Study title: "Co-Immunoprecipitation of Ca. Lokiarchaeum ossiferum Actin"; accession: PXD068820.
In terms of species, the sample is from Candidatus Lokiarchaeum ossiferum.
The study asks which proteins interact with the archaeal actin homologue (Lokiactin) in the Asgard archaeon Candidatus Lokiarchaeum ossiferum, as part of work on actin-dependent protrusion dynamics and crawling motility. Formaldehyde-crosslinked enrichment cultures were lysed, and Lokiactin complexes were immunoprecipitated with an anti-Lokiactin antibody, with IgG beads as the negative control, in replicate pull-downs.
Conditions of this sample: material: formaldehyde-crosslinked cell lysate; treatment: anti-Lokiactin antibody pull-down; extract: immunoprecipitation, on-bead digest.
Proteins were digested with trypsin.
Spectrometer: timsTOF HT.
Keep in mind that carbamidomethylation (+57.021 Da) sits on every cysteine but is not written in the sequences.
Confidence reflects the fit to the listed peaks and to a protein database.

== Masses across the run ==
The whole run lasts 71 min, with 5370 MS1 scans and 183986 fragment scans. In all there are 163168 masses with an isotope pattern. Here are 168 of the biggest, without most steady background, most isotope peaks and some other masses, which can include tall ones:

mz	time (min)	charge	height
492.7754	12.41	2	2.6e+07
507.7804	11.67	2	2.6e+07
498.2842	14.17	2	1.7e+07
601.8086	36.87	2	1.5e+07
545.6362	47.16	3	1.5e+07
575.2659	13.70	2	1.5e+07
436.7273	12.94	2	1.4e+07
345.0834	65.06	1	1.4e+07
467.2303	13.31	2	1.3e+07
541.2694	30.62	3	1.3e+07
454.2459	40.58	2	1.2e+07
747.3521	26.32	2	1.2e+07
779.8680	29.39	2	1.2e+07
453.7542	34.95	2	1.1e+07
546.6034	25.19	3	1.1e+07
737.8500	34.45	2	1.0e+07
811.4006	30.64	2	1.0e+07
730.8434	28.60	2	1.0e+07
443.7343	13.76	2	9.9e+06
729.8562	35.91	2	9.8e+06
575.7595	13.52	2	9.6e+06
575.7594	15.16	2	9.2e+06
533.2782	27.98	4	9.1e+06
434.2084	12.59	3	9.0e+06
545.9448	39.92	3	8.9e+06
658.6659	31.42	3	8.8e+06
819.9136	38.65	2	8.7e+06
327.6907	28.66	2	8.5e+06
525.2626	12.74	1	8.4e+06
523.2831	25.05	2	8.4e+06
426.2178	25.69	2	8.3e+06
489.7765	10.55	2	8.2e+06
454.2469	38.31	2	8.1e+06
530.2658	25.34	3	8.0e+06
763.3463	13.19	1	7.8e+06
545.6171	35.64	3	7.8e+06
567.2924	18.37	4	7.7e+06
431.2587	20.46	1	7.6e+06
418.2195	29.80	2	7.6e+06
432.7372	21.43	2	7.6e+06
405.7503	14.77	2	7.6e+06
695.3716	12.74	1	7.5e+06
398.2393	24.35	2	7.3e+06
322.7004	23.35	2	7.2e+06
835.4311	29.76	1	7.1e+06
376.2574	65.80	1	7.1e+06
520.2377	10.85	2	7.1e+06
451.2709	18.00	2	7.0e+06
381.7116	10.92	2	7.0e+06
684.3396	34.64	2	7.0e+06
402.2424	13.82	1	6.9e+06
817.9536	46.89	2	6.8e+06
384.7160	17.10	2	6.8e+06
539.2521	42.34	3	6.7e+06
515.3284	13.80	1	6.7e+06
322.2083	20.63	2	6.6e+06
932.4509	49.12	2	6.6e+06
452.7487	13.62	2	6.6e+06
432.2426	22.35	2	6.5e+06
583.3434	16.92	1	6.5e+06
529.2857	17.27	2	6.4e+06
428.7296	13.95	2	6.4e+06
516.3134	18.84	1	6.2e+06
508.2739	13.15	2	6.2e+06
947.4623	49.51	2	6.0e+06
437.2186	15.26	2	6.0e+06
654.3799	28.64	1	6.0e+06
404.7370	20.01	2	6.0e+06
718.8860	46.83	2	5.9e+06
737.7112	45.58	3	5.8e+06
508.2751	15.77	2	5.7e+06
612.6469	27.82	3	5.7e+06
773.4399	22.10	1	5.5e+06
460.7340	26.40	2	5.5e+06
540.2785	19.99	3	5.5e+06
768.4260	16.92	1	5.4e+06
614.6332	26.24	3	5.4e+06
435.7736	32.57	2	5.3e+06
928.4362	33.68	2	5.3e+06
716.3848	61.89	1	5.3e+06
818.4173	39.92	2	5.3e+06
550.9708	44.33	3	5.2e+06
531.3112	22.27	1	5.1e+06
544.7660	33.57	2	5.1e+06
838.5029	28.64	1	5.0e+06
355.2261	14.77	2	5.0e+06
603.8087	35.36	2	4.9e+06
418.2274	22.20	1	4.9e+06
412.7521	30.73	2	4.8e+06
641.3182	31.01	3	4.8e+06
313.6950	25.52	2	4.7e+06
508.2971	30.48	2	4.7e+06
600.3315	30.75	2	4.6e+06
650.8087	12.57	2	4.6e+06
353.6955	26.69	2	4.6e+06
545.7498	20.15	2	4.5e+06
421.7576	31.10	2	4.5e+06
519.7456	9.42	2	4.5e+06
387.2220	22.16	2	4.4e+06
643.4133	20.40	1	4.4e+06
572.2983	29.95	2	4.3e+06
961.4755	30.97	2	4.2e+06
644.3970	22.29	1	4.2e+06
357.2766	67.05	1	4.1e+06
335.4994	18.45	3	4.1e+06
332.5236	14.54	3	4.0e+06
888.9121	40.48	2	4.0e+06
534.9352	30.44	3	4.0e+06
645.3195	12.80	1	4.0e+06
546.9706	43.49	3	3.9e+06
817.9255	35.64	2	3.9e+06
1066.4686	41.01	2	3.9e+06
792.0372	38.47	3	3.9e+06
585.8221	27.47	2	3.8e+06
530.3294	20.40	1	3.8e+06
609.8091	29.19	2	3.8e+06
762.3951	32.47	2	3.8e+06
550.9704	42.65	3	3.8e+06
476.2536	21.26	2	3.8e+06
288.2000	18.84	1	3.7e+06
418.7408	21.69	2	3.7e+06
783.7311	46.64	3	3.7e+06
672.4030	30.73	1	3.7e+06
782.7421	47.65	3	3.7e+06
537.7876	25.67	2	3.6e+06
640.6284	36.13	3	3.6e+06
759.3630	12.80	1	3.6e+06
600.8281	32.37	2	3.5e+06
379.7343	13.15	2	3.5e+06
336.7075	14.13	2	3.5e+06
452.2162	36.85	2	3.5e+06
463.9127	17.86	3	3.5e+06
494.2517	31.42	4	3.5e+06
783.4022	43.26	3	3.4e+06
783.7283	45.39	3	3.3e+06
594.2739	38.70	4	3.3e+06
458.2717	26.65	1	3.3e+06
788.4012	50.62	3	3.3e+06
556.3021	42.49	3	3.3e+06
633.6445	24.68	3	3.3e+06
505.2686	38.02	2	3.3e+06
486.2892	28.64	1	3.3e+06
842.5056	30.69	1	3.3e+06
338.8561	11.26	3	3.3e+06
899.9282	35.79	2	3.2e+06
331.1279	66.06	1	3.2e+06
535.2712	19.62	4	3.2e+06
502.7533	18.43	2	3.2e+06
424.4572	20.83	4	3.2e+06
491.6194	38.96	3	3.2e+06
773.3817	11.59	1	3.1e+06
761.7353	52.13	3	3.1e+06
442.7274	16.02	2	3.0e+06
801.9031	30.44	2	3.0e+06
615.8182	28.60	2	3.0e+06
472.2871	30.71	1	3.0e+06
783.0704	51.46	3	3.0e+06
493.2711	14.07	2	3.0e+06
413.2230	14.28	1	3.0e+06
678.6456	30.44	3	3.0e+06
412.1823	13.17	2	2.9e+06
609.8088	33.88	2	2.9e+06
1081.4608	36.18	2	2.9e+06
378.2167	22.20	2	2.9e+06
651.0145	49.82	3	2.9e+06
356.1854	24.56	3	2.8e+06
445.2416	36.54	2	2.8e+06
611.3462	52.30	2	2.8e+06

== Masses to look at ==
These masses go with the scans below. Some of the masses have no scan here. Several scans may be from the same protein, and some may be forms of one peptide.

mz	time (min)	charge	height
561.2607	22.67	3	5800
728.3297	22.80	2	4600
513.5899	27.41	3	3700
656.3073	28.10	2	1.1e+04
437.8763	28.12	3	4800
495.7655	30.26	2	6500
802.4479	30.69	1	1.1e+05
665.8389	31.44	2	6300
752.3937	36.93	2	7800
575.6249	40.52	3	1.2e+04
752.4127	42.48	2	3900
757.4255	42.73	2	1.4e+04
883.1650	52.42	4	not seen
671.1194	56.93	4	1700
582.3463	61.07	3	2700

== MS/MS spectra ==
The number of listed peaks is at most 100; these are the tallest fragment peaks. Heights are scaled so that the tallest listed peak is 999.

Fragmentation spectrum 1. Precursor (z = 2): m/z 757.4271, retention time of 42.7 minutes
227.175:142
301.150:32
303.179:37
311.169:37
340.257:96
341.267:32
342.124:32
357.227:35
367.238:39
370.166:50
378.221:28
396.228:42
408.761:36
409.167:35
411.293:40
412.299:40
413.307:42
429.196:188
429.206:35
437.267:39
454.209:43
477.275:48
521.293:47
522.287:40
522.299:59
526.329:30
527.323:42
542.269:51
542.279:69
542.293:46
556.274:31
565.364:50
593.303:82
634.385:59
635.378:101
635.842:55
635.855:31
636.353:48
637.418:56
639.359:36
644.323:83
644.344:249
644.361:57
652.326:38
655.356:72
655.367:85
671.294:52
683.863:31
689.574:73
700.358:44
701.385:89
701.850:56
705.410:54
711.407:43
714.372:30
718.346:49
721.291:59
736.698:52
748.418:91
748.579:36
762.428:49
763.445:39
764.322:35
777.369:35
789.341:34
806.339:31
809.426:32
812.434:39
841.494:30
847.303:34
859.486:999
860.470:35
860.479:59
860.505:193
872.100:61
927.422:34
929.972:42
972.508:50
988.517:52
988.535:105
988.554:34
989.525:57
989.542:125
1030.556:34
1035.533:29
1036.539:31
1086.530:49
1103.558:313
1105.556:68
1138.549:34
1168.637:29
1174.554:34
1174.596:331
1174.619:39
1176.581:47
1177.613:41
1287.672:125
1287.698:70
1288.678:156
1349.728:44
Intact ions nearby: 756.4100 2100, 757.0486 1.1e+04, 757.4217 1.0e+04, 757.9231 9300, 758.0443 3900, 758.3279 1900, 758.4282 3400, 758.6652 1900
ID: IIIADEPGALSTVSK
Certainty: 0.99
Could also be: none in contention
Peak assignments: {"y_5": 521.29, "y_6": 634.39, "y_7": 705.41, "y_8": 762.43, "y_9": 859.49, "y_10": 988.54, "y_11": 1103.56, "y_12": 1174.60, "y_13": 1287.67, "y_13^2": 644.34, "b_2": 227.18, "b_3": 340.26, "b_4": 411.29, "b_5": 526.33, "b_6": 655.37, "b_8": 809.43, "y_9-H2O": 841.49, "y_11-NH3": 1086.53, "y_13-NH3^2": 635.84, "b_14-H2O": 1349.73, "prec-H2O^2": 748.42, "int(IADE)": 429.20, "y_10 isotope": 989.54, "y_13 isotope": 1288.68}

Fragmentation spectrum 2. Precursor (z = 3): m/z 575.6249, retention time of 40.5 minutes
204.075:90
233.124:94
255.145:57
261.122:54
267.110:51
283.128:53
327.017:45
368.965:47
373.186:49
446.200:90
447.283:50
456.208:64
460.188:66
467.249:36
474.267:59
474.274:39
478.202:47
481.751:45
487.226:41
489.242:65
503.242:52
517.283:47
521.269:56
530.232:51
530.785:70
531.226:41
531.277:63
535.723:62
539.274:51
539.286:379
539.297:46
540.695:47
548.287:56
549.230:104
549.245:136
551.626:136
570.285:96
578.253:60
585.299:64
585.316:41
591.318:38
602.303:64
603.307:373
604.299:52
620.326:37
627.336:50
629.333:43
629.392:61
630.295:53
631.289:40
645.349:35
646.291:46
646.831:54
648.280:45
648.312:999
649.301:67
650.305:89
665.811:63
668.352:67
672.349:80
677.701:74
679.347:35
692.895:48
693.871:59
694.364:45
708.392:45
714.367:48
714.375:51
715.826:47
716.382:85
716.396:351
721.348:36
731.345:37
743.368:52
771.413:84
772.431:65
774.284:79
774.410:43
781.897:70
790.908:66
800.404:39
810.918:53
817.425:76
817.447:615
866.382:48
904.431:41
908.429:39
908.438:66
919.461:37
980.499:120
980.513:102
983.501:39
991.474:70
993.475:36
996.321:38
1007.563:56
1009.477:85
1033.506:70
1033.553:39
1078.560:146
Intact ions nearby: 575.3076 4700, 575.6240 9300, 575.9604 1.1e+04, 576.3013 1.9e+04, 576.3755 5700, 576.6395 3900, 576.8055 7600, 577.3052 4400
ID: EHNPAVPYTIEEIGR
Certainty: 0.99
Could also be: none in contention
Peak assignments: {"y_4": 474.27, "y_5": 603.31, "y_6": 716.40, "y_7": 817.45, "y_8": 980.50, "y_9^2": 539.29, "b_2": 267.11, "b_4": 478.20, "b_5": 549.25, "b_6": 648.31, "b_7^2": 373.19, "b_8": 908.43, "b_9": 1009.48, "y_5-H2O": 585.30, "y_7-NH3": 800.40, "y_8-H2O^2": 481.75, "b_4-H2O": 460.19, "b_5-H2O": 531.23, "b_6-H2O": 630.30, "b_6-NH3": 631.29, "b_8-NH3^2": 446.20, "b_9-H2O": 991.47, "int(PY)": 261.12, "int(PYTIE)": 604.30, "int(PAVPYT)": 629.33}

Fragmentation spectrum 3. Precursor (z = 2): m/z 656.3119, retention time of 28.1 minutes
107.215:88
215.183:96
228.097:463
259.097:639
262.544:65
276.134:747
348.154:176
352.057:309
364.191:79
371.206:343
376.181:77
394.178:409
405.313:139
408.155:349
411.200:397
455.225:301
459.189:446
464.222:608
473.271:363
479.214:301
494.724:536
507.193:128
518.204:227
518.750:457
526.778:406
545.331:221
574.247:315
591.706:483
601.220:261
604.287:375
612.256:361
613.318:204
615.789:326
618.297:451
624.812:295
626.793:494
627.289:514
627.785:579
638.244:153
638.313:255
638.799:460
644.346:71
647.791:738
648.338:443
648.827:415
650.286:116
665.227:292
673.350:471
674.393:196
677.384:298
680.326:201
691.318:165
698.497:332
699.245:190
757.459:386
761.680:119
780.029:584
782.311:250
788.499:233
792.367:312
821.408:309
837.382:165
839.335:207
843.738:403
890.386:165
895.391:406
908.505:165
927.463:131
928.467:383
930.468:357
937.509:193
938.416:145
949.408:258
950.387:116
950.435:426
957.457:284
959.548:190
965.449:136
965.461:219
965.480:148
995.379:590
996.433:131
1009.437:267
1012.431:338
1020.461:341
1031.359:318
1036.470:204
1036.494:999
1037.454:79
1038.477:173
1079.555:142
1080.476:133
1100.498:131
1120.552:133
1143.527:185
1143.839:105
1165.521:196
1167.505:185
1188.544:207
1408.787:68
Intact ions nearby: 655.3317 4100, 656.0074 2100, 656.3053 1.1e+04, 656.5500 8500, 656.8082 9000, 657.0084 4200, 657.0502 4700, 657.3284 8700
ID: FQACMEEIRK
Certainty: 0.90
Could also be: none in contention
Peak assignments: {"y_4": 545.33, "y_5": 674.39, "y_7": 965.45, "y_8": 1036.49, "y_8^2": 518.75, "b_2": 276.13, "b_4": 507.19, "b_5": 638.24, "b_9": 1165.52, "b_9-H2O^2": 574.25, "prec-NH3^2": 647.79}

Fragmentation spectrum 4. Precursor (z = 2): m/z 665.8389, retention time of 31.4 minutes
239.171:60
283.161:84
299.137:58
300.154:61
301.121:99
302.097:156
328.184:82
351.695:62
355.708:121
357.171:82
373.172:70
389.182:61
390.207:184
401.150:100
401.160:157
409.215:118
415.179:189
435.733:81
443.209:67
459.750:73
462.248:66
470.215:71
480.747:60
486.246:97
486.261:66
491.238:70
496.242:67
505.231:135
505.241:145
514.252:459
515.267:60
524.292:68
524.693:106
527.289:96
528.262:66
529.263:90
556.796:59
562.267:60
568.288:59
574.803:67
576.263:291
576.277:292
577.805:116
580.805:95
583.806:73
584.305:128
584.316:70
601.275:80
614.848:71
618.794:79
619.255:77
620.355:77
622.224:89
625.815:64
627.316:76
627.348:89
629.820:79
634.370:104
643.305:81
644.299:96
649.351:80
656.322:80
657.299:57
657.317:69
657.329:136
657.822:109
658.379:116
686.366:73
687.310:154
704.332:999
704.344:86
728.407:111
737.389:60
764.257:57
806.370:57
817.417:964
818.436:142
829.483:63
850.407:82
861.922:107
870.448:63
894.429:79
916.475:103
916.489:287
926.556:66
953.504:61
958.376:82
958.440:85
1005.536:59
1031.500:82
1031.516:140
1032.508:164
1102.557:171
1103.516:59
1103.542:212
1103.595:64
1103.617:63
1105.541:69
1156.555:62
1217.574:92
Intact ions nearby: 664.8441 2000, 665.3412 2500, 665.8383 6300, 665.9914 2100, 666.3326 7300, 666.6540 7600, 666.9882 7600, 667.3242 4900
ID: IDADVIQADGGTR
Certainty: 0.99
Could also be: none in contention
Peak assignments: {"y_4": 390.21, "y_5": 505.24, "y_6": 576.28, "y_7": 704.33, "y_8": 817.42, "y_8^2": 409.22, "y_9": 916.49, "y_10": 1031.52, "y_11": 1102.56, "y_12": 1217.57, "b_3": 300.15, "b_4": 415.18, "b_5": 514.25, "b_12": 1156.56, "y_7-NH3": 687.31, "b_5-H2O": 496.24, "b_7-H2O": 737.39, "a_5": 486.26, "prec-NH3^2": 657.32, "int(DAD)": 302.10, "prec-NH3^2 isotope": 657.82}

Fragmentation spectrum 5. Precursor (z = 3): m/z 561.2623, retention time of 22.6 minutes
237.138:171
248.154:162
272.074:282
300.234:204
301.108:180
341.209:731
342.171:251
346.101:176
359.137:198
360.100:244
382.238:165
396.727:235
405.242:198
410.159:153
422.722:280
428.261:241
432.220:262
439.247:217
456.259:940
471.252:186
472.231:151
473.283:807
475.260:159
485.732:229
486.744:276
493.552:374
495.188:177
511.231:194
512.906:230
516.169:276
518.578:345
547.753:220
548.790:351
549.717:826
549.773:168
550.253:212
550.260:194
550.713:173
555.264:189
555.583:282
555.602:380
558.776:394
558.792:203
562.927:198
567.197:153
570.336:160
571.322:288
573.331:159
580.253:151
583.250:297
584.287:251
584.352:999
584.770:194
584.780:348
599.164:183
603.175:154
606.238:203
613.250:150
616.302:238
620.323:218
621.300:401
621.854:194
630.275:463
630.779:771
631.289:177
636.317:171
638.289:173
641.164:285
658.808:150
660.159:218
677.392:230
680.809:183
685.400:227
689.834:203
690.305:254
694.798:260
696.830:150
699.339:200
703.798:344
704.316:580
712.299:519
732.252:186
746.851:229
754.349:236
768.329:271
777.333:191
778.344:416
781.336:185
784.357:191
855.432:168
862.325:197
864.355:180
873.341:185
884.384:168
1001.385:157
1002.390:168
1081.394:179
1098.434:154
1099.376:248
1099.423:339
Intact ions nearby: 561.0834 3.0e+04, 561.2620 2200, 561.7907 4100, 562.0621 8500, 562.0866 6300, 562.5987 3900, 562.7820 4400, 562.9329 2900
ID: ERGIKPECECFEK
Certainty: 0.98
Could also be: none in contention
Peak assignments: {"y_4": 583.25, "y_5": 712.30, "y_7": 1001.39, "y_8": 1098.43, "y_8^2": 549.72, "b_4": 456.26, "b_5": 584.35, "b_6^2": 341.21, "b_9^2": 550.26, "b_10^2": 630.28, "b_12^2": 768.33, "y_8-NH3": 1081.39, "y_11-NH3^2": 690.31, "b_7-H2O^2": 396.73, "b_11-H2O^2": 694.80, "a_4": 428.26, "prec-H2O^3": 555.26, "prec-NH3^3": 555.58, "y_7 isotope": 1002.39}

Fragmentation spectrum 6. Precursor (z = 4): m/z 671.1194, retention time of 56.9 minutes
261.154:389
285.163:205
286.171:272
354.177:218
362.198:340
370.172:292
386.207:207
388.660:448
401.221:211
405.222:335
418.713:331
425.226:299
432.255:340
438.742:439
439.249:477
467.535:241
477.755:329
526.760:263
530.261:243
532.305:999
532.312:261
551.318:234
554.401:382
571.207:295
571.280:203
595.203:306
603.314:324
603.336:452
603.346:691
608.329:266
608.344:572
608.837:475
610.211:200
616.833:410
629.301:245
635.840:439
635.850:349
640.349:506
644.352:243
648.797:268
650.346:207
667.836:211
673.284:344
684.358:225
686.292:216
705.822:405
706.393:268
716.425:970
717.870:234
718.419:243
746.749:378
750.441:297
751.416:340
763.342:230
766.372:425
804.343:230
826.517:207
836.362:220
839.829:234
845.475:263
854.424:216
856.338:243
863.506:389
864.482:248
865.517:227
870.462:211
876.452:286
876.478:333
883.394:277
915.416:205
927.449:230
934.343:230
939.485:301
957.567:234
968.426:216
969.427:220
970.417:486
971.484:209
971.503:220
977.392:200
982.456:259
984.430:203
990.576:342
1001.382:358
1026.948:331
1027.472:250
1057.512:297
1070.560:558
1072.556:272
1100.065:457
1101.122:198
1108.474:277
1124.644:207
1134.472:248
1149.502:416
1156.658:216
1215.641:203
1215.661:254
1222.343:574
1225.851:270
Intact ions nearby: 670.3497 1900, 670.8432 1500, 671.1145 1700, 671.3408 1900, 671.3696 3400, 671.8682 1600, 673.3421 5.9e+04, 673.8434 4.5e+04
ID: KNQIAEWTVISPVPELPVEEFKK
Certainty: 0.90
Could also be: none in contention
Peak assignments: {"y_4": 551.32, "y_7": 876.48, "y_7^2": 438.74, "y_10": 1215.66, "y_10^2": 608.33, "y_12^2": 706.39, "b_6": 684.36, "b_8": 971.50, "b_9": 1070.56, "b_11^2": 635.84, "b_3-NH3": 354.18}
Probably co-isolated: TALNLGDDDAYFLAVASQK/3 at m/z 671.34, with y_5 532.31, y_6 603.35, y_7 716.43, b_11 1149.50

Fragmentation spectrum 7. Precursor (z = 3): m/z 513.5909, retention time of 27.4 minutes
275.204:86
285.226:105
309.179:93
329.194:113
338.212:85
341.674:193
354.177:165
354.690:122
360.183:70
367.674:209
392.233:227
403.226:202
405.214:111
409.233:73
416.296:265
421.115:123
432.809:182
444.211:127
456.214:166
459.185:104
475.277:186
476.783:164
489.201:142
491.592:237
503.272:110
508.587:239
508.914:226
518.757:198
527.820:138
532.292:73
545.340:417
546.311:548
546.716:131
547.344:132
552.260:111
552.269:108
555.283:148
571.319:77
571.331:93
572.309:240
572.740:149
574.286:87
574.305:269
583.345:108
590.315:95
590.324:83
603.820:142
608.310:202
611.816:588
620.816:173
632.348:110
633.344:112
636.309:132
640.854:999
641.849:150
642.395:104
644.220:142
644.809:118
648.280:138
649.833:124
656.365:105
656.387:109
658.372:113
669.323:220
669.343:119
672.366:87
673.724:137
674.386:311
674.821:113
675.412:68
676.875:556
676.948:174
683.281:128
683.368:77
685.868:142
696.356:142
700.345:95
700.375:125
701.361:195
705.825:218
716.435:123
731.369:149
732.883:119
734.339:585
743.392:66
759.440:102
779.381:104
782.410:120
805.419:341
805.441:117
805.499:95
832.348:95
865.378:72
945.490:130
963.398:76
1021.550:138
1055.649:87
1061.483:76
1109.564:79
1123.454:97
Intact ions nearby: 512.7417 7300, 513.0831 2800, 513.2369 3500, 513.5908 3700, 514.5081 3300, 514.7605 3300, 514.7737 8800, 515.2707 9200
Relative to scan 3, this peptide measures about 227.14 Da heavier. The peaks in common include scan 3's y_4, y_5 and y_8^2. Moved by the same mass: that scan's b_2 to 503.27 (b_4 here), b_4 to 734.34 (b_6 here), b_5 to 865.38 (b_7 here).
ID: ARFQACMEEIRK
Certainty: 0.99
Could also be: none in contention
Peak assignments: {"y_3": 416.30, "y_4": 545.34, "y_5": 674.39, "y_6": 805.42, "y_8^2": 518.76, "b_4": 503.27, "b_5": 574.31, "b_6": 734.34, "b_6^2": 367.67, "b_7": 865.38, "b_9": 1123.45, "y_5-H2O": 656.37, "b_8-NH3^2": 489.20, "a_4": 475.28, "a_5": 546.31}

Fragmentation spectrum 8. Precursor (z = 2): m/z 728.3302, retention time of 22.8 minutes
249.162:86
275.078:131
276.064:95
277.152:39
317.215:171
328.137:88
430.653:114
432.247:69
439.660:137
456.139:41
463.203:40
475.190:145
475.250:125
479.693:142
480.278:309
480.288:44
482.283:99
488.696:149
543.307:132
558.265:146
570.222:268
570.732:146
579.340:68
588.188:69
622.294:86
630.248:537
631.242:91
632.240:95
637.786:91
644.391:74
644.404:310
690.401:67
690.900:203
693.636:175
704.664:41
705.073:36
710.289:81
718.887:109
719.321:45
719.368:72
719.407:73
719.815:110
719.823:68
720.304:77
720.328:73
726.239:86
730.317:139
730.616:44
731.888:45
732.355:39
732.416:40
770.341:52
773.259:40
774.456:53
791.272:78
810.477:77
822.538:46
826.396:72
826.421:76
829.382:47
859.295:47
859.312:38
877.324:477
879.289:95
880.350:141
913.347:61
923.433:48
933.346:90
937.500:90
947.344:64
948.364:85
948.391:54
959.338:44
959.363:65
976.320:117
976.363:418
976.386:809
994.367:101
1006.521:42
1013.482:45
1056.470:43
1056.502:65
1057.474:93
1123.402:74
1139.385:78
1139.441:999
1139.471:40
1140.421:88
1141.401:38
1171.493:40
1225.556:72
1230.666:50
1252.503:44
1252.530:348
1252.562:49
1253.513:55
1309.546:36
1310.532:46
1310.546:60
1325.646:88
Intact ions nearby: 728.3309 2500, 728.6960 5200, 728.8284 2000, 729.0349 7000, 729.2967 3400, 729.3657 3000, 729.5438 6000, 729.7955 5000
ID: REDNDCSVYIGK
Certainty: 0.99
Could also be: none in contention
Peak assignments: {"y_3": 317.22, "y_4": 480.28, "y_5": 579.34, "y_7": 826.42, "b_5": 630.25, "b_7": 877.32, "b_8": 976.39, "b_8^2": 488.70, "b_9": 1139.44, "b_9^2": 570.22, "b_10": 1252.53, "b_11": 1309.55, "y_8-H2O": 923.43, "b_6-NH3": 773.26, "b_7-H2O": 859.30, "b_7-NH3^2": 430.65, "b_8-NH3": 959.36, "b_8-H2O^2": 479.69, "prec-H2O^2": 719.32, "prec-NH3^2": 719.82, "int(YI-CO)": 249.16, "int(DC)": 276.06, "int(YI)": 277.15}

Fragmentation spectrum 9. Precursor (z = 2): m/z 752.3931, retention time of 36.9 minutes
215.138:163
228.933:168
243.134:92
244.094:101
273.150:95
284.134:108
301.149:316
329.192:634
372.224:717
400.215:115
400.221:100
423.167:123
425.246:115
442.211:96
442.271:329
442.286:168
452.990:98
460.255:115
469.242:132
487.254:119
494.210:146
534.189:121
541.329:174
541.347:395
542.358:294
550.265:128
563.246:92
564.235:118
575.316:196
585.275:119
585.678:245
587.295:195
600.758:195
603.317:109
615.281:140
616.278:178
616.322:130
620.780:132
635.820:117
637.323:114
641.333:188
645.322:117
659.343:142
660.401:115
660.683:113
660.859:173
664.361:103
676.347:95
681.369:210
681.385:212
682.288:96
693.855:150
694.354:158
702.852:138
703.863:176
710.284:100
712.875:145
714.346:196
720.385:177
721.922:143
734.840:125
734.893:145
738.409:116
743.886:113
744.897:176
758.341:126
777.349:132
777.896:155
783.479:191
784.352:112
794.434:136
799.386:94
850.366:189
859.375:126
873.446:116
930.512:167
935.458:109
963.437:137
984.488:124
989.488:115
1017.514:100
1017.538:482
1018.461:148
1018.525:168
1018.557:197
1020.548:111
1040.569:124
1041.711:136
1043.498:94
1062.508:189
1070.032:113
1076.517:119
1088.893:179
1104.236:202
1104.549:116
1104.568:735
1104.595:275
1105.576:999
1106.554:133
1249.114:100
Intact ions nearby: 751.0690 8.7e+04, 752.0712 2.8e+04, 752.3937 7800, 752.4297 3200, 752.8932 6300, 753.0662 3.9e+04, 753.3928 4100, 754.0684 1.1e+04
ID: VSNVSSM[Oxidation]EIVLGPR
Certainty: 0.99
Could also be: none in contention
Peak assignments: {"y_3": 329.19, "y_4": 442.27, "y_5": 541.35, "y_7": 783.48, "y_8": 930.51, "y_9": 1017.54, "y_10": 1104.57, "y_12^2": 659.34, "y_13^2": 702.85, "b_3": 301.15, "b_4": 400.22, "b_5": 487.25, "b_8": 850.37, "b_9": 963.44, "b_10": 1062.51, "y_4-NH3": 425.25, "y_10-CH4SO": 1040.57, "y_13-H2O^2": 693.86, "y_13-NH3^2": 694.35, "b_5-H2O": 469.24, "a_4": 372.22, "prec-NH3^2": 743.89, "y_10 isotope": 1105.58}

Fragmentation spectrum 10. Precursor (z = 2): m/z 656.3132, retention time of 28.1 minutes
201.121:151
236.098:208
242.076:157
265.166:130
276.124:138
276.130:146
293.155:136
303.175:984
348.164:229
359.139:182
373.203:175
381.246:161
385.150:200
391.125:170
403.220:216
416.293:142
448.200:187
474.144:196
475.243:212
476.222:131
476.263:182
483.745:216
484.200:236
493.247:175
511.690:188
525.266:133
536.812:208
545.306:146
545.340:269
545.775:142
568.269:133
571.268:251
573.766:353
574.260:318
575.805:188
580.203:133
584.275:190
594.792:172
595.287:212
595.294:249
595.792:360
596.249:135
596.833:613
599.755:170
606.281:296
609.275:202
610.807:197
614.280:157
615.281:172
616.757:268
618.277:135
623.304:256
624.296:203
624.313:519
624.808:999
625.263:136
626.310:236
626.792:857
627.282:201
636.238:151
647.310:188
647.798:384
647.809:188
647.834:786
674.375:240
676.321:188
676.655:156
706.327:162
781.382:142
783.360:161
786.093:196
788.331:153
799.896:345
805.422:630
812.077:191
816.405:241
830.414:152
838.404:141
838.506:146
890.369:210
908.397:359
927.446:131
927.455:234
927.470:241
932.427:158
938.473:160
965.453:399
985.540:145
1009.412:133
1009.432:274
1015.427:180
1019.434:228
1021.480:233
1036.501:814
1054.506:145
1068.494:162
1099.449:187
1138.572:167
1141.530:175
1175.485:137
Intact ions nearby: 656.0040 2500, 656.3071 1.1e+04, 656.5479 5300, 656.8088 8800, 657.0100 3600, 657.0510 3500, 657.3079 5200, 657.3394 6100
Same precursor as scan 3 and at about the same time. Recurring here: that scan's b_2, y_4, y_7 and y_8.
ID: FQACMEEIRK
Certainty: 0.99
Could also be: none in contention
Peak assignments: {"y_3": 416.29, "y_4": 545.34, "y_5": 674.38, "y_6": 805.42, "y_6^2": 403.22, "y_7": 965.45, "y_8": 1036.50, "b_2": 276.13, "b_8": 1009.41, "y_9-H2O^2": 573.77, "b_9-H2O^2": 574.26, "prec-H2O^2": 647.31, "prec-NH3^2": 647.80, "prec-H2O^2 isotope": 647.81}

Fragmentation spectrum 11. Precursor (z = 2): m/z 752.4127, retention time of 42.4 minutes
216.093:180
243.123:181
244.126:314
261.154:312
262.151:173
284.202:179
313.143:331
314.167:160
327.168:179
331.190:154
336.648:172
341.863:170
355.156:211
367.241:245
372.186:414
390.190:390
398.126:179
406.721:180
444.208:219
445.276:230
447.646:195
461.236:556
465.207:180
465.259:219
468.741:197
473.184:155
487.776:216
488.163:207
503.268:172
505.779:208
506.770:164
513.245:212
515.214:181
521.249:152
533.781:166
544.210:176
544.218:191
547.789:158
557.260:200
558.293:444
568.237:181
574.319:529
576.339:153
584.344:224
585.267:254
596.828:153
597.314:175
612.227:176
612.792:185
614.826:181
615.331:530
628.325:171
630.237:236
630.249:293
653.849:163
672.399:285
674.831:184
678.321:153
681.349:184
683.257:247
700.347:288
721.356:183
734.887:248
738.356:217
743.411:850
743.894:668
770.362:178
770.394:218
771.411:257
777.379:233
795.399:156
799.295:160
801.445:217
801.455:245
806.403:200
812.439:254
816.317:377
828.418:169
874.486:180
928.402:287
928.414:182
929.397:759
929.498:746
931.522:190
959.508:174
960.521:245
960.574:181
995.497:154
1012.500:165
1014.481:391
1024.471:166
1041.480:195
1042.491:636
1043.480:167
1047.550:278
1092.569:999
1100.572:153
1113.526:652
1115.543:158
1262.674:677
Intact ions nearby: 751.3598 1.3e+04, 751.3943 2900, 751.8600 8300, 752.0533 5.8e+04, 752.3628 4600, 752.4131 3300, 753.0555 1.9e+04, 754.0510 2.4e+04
ID: QLGIYQENINLAK
Certainty: 0.80
Could also be: none in contention
Peak assignments: {"y_4": 445.28, "y_6": 672.40, "y_7": 801.45, "y_8": 929.50, "y_8^2": 465.26, "y_9": 1092.57, "y_11": 1262.67, "b_5-NH3": 558.29, "prec-H2O^2": 743.41, "prec-NH3^2": 743.89}

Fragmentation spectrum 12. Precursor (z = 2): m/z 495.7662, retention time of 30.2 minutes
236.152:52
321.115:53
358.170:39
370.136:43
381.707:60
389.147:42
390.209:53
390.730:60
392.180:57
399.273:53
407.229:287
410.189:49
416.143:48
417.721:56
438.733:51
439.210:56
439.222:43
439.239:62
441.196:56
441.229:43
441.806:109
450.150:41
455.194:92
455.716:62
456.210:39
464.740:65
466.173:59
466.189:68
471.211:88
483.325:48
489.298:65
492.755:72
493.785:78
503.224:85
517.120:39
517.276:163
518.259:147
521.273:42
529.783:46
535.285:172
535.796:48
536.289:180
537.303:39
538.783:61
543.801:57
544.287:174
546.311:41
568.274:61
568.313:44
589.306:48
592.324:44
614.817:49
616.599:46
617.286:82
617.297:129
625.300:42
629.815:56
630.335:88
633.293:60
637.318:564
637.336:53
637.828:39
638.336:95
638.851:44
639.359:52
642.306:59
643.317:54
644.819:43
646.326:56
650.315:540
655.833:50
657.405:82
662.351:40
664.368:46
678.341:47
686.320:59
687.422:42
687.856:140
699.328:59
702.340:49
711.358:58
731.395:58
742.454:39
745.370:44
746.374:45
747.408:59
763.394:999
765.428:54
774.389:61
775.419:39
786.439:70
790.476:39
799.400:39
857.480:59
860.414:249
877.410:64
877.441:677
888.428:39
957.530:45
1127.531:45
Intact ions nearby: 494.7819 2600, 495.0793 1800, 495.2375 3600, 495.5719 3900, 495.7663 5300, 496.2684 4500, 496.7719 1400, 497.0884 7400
ID: LNIDQPYK
Certainty: 0.98
Could also be: none in contention
Peak assignments: {"y_3": 407.23, "y_4": 535.29, "y_5": 650.32, "y_6": 763.39, "y_7": 877.44, "y_7^2": 439.22, "y_4-H2O": 517.28, "y_4-NH3": 518.26, "y_5-NH3": 633.29, "y_6-NH3": 746.37, "y_7-NH3": 860.41}

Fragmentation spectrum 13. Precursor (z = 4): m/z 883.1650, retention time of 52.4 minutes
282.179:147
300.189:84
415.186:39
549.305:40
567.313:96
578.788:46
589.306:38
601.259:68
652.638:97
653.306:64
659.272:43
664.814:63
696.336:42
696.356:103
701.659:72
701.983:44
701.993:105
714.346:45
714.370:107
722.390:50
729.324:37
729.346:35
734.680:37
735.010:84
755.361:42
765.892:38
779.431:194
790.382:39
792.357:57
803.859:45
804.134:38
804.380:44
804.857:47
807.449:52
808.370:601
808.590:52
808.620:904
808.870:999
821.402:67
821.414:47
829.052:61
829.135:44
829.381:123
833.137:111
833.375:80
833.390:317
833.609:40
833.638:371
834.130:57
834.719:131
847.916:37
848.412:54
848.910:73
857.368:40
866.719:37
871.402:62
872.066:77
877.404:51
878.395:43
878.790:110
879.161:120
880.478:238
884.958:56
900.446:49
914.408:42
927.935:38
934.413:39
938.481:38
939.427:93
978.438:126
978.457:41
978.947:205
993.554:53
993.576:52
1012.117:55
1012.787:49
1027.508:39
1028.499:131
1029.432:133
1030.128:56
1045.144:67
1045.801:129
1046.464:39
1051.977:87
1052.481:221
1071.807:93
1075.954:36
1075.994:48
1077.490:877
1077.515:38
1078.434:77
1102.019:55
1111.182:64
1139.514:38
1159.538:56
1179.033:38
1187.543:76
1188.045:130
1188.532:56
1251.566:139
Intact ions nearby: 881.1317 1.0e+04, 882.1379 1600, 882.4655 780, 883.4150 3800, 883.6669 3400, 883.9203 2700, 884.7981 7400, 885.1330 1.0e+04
ID: LSVPTSEWQQGDVFTCSVMHEALHNHYTQK
Certainty: 0.40
Could also be: none in contention
Peak assignments: {"y_6": 790.38, "y_13^2": 804.38, "y_14^2": 847.92, "y_15^2": 927.94, "y_16^2": 978.44, "y_16^3": 652.64, "y_17^2": 1051.98, "y_17^3": 701.66, "y_18^3": 734.68, "y_20^2": 1187.54, "y_21^2": 1251.57, "y_21^3": 834.72, "y_22^3": 877.40, "y_23^3": 939.43, "y_26^3": 1045.14, "y_27^3": 1077.49, "y_27^4": 808.37, "y_28^4": 833.14, "y_29^3": 1139.51, "b_3": 300.19, "b_7": 714.37, "b_8": 900.45, "b_9": 1028.50, "y_20-NH3^2": 1179.03, "b_3-H2O": 282.18, "b_6-H2O": 567.31, "b_7-H2O": 696.36, "int(PTSE)": 415.19, "int(PTSEW)": 601.26, "int(PTSEWQ)": 729.32, "y_17^3 isotope": 701.99, "y_18^3 isotope": 735.01, "y_27^4 isotope": 808.62, "y_27^4 2nd isotope": 808.87, "y_28^4 isotope": 833.39, "y_28^4 2nd isotope": 833.64, "y_14^2 isotope": 848.41, "y_14^2 2nd isotope": 848.91, "y_16^2 isotope": 978.95, "y_20^2 isotope": 1188.05}

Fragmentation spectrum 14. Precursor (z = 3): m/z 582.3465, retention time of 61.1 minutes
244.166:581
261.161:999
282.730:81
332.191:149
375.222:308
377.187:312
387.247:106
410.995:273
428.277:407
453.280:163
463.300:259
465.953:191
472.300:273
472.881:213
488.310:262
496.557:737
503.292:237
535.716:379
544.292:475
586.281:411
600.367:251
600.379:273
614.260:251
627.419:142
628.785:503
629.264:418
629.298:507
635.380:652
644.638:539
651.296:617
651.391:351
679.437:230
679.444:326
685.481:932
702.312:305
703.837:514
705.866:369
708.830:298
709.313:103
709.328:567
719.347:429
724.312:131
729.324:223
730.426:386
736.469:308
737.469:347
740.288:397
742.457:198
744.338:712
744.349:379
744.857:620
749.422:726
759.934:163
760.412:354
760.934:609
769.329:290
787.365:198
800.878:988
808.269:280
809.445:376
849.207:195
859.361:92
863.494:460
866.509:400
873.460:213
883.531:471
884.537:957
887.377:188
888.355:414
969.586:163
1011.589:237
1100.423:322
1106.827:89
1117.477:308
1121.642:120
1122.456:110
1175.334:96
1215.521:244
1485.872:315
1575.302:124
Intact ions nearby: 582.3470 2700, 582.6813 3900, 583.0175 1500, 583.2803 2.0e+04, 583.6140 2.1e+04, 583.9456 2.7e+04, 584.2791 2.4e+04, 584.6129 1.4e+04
ID: ILKPGGIGFINFIDIK
Certainty: 0.90
Could also be: none in contention
Peak assignments: {"y_3": 375.22, "y_4": 488.31, "y_5": 635.38, "y_6": 749.42, "y_14^2": 759.93, "b_7": 679.44, "b_8": 736.47, "b_9": 883.53, "b_14": 1485.87, "b_9-NH3": 866.51}

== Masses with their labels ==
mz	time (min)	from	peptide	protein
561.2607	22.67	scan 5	ERGIKPECECFEK	3-keto-5-aminohexanoate cleavage protein (A0ABY6HS27)
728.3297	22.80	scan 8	REDNDCSVYIGK	albA
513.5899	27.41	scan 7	ARFQACMEEIRK	3-keto-5-aminohexanoate cleavage protein (A0ABY6HS27)
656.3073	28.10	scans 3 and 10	FQACMEEIRK	3-keto-5-aminohexanoate cleavage protein (A0ABY6HS27)
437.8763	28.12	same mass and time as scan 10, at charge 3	FQACMEEIRK	3-keto-5-aminohexanoate cleavage protein (A0ABY6HS27)
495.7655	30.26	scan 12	LNIDQPYK	Ubiquinone biosynthesis O-methyltransferase, mitochondrial (A0ABY6HS85)
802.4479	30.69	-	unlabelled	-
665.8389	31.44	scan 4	IDADVIQADGGTR	Exosome complex component Rrp41 (A0ABY6HP20)
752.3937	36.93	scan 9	VSNVSSM[Oxidation]EIVLGPR	albA
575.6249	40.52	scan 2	EHNPAVPYTIEEIGR	3-keto-5-aminohexanoate cleavage protein (A0ABY6HS27)
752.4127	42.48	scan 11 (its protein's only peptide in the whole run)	QLGIYQENINLAK (uncertain)	Potassium-transporting ATPase ATP-binding subunit (A0ABY6HX63), if the peptide is right (rests on one peptide)
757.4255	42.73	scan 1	IIIADEPGALSTVSK	AbrB/MazE/SpoVT family DNA-binding domain-containing protein (A0ABY6HX04)
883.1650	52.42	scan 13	LSVPTSEWQQGDVFTCSVMHEALHNHYTQK (only a guess)	-
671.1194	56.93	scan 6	KNQIAEWTVISPVPELPVEEFKK	AbrB/MazE/SpoVT family DNA-binding domain-containing protein (A0ABY6HX04)
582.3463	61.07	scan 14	ILKPGGIGFINFIDIK	Ubiquinone biosynthesis O-methyltransferase, mitochondrial (A0ABY6HS85)

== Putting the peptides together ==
- Scans 1 and 6: 2 peptides of AbrB/MazE/SpoVT family DNA-binding domain-containing protein (NEF87_003652, A0ABY6HX04). These scans cover residues 62-76 and 95-117 of its 139 residues.
- Scans 2, 3, 5, 7 and 10: 4 peptides of 3-keto-5-aminohexanoate cleavage protein (NEF87_002601, A0ABY6HS27). These scans cover residues 18-32, 61-72 and 136-148 of its 273 residues.
- Scans 8 and 9: 2 peptides of DNA/RNA-binding protein Alba (albA, A0ABY6HSQ8). These scans cover residues 20-31 and 97-110 of its 118 residues.
- Scans 12 and 14: 2 peptides of Ubiquinone biosynthesis O-methyltransferase, mitochondrial (NEF87_001614, A0ABY6HS85). These scans cover residues 116-131 and 185-192 of its 204 residues.